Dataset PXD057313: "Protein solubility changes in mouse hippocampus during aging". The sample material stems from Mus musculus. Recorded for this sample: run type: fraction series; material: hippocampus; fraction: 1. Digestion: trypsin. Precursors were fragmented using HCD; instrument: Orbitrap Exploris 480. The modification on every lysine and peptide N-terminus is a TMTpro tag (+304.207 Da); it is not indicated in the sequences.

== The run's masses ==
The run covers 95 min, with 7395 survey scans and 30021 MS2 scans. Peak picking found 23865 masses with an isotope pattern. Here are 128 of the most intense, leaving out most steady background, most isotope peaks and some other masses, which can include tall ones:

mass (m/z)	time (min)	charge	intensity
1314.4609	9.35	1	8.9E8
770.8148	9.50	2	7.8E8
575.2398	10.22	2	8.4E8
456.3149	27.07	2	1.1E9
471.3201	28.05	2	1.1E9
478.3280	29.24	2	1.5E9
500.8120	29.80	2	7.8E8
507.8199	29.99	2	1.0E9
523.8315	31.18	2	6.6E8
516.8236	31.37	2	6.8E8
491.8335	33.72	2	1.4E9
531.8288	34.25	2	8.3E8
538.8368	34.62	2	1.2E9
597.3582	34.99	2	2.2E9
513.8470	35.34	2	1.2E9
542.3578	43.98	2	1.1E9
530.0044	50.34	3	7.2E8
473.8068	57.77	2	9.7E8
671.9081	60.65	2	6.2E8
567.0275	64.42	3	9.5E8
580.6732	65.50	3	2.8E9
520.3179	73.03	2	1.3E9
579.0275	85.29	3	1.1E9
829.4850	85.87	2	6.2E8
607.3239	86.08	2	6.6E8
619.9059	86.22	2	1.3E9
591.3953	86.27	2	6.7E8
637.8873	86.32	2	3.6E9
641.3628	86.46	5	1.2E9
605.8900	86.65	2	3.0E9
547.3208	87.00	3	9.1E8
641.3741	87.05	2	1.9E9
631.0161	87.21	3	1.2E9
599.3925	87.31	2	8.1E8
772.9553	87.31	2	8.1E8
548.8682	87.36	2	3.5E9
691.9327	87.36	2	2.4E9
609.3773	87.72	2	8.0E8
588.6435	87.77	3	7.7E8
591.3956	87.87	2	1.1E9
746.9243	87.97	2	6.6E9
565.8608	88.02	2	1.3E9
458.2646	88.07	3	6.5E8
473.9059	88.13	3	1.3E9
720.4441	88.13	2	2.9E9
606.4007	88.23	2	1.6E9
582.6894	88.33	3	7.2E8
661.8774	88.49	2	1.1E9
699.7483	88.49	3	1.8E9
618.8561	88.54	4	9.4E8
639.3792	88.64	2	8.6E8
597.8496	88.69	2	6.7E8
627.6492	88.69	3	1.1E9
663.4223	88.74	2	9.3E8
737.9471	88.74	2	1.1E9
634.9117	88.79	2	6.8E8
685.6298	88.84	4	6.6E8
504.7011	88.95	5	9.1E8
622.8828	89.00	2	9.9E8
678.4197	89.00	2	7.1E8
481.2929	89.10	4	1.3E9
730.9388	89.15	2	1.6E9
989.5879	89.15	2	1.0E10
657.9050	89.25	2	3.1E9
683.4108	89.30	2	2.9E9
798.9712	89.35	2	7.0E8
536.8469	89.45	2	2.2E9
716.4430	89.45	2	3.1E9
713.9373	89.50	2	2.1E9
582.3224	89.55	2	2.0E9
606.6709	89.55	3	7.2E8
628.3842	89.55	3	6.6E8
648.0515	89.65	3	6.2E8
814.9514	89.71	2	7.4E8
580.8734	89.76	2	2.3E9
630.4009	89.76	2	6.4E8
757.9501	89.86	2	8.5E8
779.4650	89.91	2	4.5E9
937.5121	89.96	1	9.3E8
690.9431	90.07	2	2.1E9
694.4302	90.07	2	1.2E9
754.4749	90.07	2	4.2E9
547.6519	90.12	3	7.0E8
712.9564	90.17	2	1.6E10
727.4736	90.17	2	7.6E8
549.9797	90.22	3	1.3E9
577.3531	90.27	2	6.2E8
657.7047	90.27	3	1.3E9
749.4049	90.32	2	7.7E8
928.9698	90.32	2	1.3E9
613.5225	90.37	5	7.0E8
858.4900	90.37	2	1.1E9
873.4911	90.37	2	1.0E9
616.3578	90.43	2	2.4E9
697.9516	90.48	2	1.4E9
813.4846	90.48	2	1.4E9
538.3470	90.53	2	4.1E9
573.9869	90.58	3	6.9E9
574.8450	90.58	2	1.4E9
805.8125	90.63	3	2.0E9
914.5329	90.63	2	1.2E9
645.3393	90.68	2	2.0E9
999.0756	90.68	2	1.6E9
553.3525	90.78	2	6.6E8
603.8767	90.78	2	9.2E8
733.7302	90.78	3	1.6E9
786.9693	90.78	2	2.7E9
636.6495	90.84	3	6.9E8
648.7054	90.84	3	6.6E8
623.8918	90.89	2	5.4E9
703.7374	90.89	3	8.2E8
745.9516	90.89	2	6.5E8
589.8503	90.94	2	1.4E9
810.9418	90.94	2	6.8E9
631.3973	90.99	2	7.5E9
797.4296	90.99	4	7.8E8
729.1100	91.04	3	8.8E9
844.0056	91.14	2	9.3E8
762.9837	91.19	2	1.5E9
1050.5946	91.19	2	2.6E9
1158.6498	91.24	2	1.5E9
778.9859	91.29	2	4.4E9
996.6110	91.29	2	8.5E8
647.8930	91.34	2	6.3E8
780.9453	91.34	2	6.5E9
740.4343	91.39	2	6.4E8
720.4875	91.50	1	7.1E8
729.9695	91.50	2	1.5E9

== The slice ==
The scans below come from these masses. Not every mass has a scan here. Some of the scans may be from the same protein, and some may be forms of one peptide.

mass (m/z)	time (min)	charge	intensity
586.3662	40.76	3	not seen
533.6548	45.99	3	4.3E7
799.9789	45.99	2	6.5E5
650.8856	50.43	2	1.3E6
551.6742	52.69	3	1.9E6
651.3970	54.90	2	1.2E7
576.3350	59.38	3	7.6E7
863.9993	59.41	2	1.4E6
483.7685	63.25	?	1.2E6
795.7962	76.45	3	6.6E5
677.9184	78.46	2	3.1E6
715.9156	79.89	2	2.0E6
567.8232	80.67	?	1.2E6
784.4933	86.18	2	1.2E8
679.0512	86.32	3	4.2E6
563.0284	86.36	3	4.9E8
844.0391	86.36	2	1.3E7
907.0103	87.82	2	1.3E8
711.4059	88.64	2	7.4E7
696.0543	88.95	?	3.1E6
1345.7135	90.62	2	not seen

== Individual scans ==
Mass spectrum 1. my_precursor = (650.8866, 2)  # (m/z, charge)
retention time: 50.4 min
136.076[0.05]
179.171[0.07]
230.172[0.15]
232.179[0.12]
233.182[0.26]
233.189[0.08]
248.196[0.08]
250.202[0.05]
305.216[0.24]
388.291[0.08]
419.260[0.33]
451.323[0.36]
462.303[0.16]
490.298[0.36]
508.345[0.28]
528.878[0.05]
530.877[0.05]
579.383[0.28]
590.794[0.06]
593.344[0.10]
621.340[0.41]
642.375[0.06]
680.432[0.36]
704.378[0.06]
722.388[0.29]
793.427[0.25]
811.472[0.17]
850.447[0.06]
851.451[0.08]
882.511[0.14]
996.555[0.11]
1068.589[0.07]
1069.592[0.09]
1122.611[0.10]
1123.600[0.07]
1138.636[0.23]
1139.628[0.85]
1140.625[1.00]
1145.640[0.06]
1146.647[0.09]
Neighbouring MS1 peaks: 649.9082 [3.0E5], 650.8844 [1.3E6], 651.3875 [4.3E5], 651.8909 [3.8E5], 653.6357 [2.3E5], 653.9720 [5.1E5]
Proposed peptide: NAMTAGK [high, 99%]
Marked peaks:
451.323  y1
508.345  y2
579.383  y3
680.432  y4
811.472  y5
882.511  y6
419.260  b1
490.298  b2
621.340  b3
722.388  b4
793.427  b5
850.447  b6
704.378  b4-H2O
462.303  a2
593.344  a3
642.375  precursor-NH3²⁺
305.216  whole tag

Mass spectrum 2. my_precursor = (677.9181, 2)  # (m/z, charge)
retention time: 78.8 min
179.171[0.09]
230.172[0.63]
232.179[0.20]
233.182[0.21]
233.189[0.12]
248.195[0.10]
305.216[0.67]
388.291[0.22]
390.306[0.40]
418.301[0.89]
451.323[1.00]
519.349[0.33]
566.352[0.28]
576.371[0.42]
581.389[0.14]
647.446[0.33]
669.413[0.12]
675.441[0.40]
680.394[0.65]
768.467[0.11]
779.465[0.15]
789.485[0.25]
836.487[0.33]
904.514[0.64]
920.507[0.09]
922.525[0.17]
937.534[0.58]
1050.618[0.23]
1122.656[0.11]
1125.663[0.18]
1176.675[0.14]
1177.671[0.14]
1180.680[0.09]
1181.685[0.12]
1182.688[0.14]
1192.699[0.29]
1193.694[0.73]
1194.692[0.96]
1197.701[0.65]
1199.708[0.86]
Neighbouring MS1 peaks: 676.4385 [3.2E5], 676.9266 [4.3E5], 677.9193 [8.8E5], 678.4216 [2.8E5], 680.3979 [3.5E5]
Proposed peptide: LTGVNDK [high, 99%]
Marked peaks:
451.323  y1
566.352  y2
680.394  y3
779.465  y4
836.487  y5
937.534  y6
418.301  b1
519.349  b2
576.371  b3
675.441  b4
789.485  b5
904.514  b6
920.507  y6-NH3
390.306  a1
647.446  a4
305.216  whole tag

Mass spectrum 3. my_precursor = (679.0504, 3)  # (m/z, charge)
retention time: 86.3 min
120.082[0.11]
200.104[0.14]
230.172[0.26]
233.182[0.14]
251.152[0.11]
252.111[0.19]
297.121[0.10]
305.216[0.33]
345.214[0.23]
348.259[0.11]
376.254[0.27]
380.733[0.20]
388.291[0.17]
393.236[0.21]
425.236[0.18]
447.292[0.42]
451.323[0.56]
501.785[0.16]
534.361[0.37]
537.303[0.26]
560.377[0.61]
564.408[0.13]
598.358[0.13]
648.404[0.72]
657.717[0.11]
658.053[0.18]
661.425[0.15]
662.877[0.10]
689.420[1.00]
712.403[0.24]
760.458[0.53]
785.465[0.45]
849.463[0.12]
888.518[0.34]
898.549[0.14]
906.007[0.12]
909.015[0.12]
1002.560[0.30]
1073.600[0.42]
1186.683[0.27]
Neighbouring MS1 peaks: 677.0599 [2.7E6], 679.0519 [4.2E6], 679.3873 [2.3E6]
Proposed peptide: AALEAQNALHNM(ox)K [high, 99%]
Marked peaks:
451.323  y1
598.358  y2
712.403  y3
849.463  y4
425.236  y4²⁺
376.254  b1
447.292  b2
560.377  b3
689.420  b4
760.458  b5
888.518  b6
1002.560  b7
1073.600  b8
1186.683  b9
534.361  y2-CH4SO
648.404  y3-CH4SO
785.465  y4-CH4SO
393.236  y4-CH4SO²⁺
898.549  y5-CH4SO
348.259  a1
661.425  a4
657.717  precursor-CH4SO³⁺
200.104  int AQ
251.152  int LH
252.111  int HN
305.216  whole tag
658.053  precursor-CH4SO³⁺ M+1

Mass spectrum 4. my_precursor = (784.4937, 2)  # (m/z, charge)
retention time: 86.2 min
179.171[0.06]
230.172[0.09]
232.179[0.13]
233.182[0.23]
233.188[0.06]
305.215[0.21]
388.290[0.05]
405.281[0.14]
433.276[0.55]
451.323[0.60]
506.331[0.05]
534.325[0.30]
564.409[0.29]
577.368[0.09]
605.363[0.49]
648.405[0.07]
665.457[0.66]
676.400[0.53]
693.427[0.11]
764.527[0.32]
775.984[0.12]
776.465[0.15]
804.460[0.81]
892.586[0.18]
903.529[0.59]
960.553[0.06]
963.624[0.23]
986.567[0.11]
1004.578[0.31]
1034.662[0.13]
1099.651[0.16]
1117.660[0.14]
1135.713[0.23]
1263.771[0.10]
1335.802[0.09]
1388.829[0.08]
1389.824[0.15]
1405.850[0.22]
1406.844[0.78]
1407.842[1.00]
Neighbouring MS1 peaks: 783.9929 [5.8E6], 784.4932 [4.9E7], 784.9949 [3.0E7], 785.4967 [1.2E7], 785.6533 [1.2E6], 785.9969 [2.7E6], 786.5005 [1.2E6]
Proposed peptide: QTAAQVTLK [high, 99%]
Marked peaks:
451.323  y1
564.409  y2
665.457  y3
764.527  y4
892.586  y5
963.624  y6
1034.662  y7
1135.713  y8
433.276  b1
534.325  b2
605.363  b3
676.400  b4
804.460  b5
903.529  b6
1004.578  b7
1117.660  b8
986.567  b7-H2O
1099.651  b8-H2O
405.281  a1
506.331  a2
577.368  a3
648.405  a4
776.465  a5
775.984  precursor-NH3²⁺
305.215  whole tag

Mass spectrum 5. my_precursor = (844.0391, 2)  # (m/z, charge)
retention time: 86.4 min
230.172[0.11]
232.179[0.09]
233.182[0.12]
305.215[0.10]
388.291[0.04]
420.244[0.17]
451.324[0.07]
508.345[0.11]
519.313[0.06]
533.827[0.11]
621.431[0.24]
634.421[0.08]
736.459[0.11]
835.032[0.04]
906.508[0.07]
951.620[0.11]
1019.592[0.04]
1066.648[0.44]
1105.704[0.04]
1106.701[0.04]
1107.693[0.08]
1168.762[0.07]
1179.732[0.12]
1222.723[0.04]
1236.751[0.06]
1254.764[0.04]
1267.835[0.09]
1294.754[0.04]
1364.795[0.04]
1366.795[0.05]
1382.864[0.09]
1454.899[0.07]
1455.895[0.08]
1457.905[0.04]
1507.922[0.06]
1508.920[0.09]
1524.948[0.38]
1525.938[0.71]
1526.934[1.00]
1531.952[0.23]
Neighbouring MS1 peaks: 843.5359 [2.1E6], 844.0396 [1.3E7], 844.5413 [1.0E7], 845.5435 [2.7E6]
Proposed peptide: DVKDLGK [high, 99%]
Marked peaks:
451.324  y1
508.345  y2
621.431  y3
736.459  y4
1168.762  y5
1267.835  y6
634.421  y6²⁺
420.244  b1
519.313  b2
951.620  b3
1066.648  b4
533.827  b4²⁺
1179.732  b5
1236.751  b6
835.032  precursor-H2O²⁺
305.215  whole tag

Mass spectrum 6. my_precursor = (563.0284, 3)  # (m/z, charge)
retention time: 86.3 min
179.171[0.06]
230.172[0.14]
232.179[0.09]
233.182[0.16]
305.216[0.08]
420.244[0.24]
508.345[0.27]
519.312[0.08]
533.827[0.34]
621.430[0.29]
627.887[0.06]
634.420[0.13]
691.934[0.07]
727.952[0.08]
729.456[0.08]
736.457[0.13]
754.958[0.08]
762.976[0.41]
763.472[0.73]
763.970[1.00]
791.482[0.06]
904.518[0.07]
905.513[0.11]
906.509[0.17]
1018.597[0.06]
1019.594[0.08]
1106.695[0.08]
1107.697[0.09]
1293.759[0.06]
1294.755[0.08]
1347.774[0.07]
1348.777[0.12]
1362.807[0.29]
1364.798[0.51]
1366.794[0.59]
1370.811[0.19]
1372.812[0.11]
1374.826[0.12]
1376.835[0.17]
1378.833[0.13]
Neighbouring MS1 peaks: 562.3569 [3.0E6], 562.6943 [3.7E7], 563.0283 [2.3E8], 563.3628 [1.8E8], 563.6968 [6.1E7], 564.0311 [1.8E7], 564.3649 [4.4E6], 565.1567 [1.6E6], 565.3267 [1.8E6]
Same neutral mass as scan 5, at another charge and at about the same time. Shared peaks include that scan's b1, b2, b4²⁺, y2, y3, y4 and y6²⁺.
Proposed peptide: DVKDLGK [high, 99%]
Marked peaks:
508.345  y2
621.430  y3
736.457  y4
634.420  y6²⁺
420.244  b1
519.312  b2
533.827  b4²⁺
305.216  whole tag

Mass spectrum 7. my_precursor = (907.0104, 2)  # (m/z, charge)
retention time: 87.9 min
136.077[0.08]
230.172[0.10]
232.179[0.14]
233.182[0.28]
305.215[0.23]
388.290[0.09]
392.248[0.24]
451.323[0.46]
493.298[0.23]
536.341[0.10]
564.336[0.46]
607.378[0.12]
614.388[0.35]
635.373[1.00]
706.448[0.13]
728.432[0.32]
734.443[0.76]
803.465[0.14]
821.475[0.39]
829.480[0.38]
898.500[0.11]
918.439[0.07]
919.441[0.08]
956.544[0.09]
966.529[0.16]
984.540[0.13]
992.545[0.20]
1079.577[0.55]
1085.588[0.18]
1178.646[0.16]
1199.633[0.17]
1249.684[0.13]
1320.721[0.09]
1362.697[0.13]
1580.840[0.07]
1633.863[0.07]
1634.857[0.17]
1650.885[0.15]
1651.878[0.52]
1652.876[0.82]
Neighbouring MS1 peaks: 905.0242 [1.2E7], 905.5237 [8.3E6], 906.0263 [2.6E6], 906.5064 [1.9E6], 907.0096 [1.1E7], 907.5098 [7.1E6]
Proposed peptide: STAAVSYTNYK [high, 99%]
Marked peaks:
451.323  y1
614.388  y2
728.432  y3
829.480  y4
992.545  y5
1079.577  y6
1178.646  y7
1249.684  y8
1320.721  y9
392.248  b1
493.298  b2
564.336  b3
635.373  b4
734.443  b5
821.475  b6
984.540  b7
1085.588  b8
1199.633  b9
1362.697  b10
803.465  b6-H2O
966.529  b7-H2O
536.341  a3
607.378  a4
706.448  a5
956.544  a7
898.500  precursor-NH3²⁺
136.077  imm(Y)
305.215  whole tag

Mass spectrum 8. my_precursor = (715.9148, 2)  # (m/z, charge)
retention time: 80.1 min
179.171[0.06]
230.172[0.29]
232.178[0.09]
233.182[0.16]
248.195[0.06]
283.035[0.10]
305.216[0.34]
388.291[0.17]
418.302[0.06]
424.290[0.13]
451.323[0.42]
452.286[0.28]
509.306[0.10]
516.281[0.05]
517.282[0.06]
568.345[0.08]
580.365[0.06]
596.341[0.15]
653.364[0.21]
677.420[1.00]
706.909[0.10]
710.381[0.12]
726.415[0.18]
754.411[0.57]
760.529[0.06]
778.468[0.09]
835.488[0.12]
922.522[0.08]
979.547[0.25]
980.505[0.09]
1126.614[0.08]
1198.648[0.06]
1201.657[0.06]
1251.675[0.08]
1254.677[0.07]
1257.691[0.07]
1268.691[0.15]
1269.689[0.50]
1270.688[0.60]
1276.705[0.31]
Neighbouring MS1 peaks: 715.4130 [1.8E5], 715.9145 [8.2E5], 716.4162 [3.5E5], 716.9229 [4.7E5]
Proposed peptide: FGSGTPEK [high, 99%]
Marked peaks:
451.323  y1
580.365  y2
677.420  y3
778.468  y4
835.488  y5
922.522  y6
979.547  y7
452.286  b1
509.306  b2
596.341  b3
653.364  b4
754.411  b5
980.505  b7
424.290  a1
568.345  a3
726.415  a5
706.909  precursor-H2O²⁺
305.216  whole tag

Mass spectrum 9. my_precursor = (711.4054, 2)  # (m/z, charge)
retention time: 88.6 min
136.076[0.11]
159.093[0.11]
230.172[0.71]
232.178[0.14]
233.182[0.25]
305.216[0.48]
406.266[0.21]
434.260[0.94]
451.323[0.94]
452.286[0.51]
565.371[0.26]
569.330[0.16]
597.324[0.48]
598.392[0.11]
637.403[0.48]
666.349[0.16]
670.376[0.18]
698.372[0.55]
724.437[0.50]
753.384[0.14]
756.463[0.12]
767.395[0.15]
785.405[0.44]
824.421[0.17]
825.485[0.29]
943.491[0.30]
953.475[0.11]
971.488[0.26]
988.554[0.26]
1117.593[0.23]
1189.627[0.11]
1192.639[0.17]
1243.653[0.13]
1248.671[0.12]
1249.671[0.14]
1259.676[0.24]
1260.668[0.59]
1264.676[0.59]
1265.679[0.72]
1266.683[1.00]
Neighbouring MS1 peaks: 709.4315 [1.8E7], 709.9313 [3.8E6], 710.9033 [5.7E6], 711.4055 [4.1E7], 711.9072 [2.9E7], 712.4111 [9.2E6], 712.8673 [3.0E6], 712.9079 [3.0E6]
Proposed peptide: EMTSAFK [high, 99%]
Marked peaks:
451.323  y1
598.392  y2
756.463  y4
988.554  y6
434.260  b1
666.349  b3
753.384  b4
824.421  b5
971.488  b6
953.475  b6-H2O
406.266  a1
943.491  a6
305.216  whole tag

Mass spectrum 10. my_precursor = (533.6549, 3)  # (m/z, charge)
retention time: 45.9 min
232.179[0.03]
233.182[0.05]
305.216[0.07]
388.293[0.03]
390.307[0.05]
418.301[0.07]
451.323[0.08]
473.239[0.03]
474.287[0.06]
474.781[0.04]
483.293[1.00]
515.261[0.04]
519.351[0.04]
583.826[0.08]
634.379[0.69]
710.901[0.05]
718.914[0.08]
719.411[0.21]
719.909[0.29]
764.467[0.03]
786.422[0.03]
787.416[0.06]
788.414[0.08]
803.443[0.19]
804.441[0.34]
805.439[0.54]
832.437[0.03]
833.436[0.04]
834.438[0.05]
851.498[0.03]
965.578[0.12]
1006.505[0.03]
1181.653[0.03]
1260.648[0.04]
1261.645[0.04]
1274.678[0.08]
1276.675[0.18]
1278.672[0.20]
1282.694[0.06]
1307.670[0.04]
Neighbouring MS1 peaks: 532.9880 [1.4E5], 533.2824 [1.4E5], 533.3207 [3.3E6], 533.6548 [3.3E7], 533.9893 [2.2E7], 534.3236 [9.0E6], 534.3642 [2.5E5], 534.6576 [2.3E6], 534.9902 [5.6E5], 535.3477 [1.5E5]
Proposed peptide: ITDPSSSRK [fairly high, 95%]
Marked peaks:
451.323  y1
965.578  y6
483.293  y6²⁺
1181.653  y8
418.301  b1
519.351  b2
634.379  b3
764.467  y4-NH3
851.498  y5-NH3
474.287  y6-H2O²⁺
474.781  y6-NH3²⁺
390.307  a1
515.261  int PSSSR
305.216  whole tag

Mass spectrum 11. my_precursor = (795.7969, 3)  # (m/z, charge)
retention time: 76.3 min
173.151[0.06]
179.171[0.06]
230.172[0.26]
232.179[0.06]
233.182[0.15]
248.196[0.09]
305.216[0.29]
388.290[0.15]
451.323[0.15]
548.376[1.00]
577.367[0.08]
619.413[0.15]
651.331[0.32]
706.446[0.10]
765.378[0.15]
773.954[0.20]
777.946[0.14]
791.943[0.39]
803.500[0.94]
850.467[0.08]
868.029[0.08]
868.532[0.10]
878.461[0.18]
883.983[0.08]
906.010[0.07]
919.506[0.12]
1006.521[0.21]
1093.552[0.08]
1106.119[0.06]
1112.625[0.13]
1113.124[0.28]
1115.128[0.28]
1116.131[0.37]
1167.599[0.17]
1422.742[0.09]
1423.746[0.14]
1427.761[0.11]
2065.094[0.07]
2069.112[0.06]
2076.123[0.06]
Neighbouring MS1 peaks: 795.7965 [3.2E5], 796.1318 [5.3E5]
Proposed peptide: GSSDGGLQSGKPSAPK [high, 99%]
Marked peaks:
451.323  y1
548.376  y2
619.413  y3
706.446  y4
803.500  y5
868.029  y12²⁺
651.331  b4
765.378  b6
878.461  b7
1006.521  b8
1093.552  b9
791.943  b11²⁺
883.983  b13²⁺
919.506  b14²⁺
850.467  a7
577.367  int SGK
305.216  whole tag
868.532  y12²⁺ M+1

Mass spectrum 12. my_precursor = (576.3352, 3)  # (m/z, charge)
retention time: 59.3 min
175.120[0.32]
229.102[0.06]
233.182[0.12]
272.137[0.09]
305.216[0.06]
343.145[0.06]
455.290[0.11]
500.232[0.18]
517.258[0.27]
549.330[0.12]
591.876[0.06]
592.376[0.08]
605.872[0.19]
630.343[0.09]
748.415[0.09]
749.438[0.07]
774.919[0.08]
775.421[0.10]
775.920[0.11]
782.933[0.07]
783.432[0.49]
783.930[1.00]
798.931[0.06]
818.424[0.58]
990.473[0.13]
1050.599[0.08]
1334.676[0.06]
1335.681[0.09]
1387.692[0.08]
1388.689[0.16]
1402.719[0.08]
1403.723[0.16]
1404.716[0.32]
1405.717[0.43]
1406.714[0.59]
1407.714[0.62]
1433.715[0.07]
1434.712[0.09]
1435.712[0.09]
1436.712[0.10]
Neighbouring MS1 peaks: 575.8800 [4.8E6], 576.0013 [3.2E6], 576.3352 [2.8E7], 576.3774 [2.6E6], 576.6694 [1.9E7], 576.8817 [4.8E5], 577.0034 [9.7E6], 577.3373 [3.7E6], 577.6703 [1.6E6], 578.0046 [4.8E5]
Proposed peptide: KGDSTLPMNR [high, 99%]
Marked peaks:
175.120  y1
517.258  y4
630.343  y5
818.424  y7
990.473  y9
455.290  b3²⁺
549.330  b5²⁺
605.872  b6²⁺
272.137  y2-NH3
500.232  y4-NH3
343.145  int PMN
305.216  whole tag

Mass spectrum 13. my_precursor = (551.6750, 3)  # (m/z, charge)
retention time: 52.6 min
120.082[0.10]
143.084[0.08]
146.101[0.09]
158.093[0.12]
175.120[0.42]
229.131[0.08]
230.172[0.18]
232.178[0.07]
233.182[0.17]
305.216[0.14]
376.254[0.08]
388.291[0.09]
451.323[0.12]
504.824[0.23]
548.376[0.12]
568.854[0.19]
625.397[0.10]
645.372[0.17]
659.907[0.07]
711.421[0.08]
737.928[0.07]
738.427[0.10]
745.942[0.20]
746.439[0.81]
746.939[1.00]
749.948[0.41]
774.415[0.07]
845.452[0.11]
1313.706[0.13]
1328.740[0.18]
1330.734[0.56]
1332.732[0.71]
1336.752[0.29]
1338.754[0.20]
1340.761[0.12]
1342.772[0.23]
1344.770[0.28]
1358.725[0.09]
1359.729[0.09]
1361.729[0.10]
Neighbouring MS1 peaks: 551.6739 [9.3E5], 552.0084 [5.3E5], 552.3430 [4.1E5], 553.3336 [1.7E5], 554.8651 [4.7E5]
Proposed peptide: AKAEQLSAAR [high, 99%]
Marked peaks:
175.120  y1
645.372  y6
774.415  y7
845.452  y8
376.254  b1
504.824  b4²⁺
568.854  b5²⁺
625.397  b6²⁺
158.093  y1-NH3
229.131  y2-NH3
659.907  b7-H2O²⁺
305.216  whole tag

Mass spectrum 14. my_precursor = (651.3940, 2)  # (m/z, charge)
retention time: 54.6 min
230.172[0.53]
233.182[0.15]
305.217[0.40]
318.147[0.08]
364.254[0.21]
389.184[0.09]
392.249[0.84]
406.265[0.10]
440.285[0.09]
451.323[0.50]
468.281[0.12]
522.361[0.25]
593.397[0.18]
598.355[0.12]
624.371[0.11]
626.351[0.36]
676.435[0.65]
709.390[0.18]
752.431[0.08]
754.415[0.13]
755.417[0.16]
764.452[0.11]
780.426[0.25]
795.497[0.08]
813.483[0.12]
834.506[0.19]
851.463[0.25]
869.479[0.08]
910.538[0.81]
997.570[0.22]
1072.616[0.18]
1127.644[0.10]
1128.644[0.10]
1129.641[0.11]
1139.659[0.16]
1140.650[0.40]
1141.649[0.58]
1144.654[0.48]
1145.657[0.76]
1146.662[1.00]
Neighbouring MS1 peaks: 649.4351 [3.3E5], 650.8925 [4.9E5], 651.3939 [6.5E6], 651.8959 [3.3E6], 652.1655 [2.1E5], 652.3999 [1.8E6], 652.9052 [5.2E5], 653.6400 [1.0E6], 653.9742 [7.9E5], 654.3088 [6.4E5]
Proposed peptide: SPYGAAK [high, 98%]
Marked peaks:
451.323  y1
522.361  y2
593.397  y3
813.483  y5
910.538  y6
392.249  b1
709.390  b4
780.426  b5
851.463  b6
364.254  a1
624.371  a3
752.431  a5
318.147  int PYG
389.184  int PYGA
305.217  whole tag

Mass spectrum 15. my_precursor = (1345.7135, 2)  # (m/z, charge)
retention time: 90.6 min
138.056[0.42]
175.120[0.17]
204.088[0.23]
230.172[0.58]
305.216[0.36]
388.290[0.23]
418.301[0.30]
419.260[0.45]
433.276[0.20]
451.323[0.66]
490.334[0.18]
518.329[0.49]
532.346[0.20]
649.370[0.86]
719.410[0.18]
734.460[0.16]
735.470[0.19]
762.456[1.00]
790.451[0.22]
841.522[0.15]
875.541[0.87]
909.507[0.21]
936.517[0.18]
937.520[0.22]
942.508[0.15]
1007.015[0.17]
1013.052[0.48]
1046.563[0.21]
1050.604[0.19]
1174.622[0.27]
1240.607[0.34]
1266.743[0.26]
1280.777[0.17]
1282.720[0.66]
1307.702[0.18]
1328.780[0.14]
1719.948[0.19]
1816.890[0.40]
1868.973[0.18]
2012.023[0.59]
Proposed peptide: NVMLLPVGSADDGAHSQNEK [high, 99%]
Marked peaks:
451.323  y1
909.507  y5
1046.563  y6
1174.622  y8
419.260  b1
518.329  b2
649.370  b3
762.456  b4
875.541  b5
1868.973  b16
490.334  a2
734.460  a4
305.216  whole tag

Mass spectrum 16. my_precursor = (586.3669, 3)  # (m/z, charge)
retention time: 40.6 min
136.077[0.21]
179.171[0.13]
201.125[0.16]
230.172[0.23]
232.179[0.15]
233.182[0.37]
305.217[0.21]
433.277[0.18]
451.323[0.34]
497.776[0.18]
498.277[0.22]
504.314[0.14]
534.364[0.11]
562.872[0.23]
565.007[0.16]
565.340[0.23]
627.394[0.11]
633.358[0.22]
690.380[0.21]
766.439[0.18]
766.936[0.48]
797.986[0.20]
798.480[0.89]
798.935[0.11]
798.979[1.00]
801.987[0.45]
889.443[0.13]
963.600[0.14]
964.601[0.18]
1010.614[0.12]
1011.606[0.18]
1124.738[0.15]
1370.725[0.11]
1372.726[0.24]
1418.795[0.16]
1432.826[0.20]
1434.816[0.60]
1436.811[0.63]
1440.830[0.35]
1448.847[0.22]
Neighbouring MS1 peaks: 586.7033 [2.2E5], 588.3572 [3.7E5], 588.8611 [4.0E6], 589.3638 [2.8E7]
Proposed peptide: GAAEGPSKK [high, 99%]
Marked peaks:
451.323  y1
534.364  y4²⁺
1124.738  y5
562.872  y5²⁺
627.394  y6²⁺
433.277  b2
504.314  b3
633.358  b4
690.380  b5
305.217  whole tag

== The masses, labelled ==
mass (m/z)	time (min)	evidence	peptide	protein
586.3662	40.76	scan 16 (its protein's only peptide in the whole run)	GAAEGPSKK	Cpsf1 (rests on one peptide)
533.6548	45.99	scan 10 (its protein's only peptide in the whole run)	ITDPSSSRK	Ly6h (rests on one peptide)
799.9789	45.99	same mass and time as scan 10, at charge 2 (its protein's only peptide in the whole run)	ITDPSSSRK	Ly6h (rests on one peptide)
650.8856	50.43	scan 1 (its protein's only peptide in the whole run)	NAMTAGK	Noc2l (rests on one peptide)
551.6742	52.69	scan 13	AKAEQLSAAR	Sptb
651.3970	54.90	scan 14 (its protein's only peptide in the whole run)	SPYGAAK	Gmds (rests on one peptide)
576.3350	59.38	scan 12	KGDSTLPMNR	Grin2a
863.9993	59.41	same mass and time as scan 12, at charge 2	KGDSTLPMNR	Grin2a
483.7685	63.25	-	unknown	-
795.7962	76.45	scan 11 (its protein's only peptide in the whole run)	GSSDGGLQSGKPSAPK	Pelp1 (rests on one peptide)
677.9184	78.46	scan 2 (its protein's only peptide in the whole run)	LTGVNDK	Gosr1 (rests on one peptide)
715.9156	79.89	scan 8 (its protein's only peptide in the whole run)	FGSGTPEK	Carmil1 (rests on one peptide)
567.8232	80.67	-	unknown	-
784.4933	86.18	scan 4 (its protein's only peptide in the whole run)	QTAAQVTLK	Macroh2a2 (rests on one peptide)
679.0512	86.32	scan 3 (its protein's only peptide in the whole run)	AALEAQNALHNM(ox)K	Celf1 (rests on one peptide)
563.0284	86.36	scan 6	DVKDLGK	Syt1
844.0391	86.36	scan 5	DVKDLGK	Syt1
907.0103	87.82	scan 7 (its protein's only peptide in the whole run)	STAAVSYTNYK	Dlgap2 (rests on one peptide)
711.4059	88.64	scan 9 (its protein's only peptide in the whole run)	EMTSAFK	Mccc1 (rests on one peptide)
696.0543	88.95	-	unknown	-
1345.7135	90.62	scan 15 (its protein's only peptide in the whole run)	NVMLLPVGSADDGAHSQNEK	Cndp2 (rests on one peptide)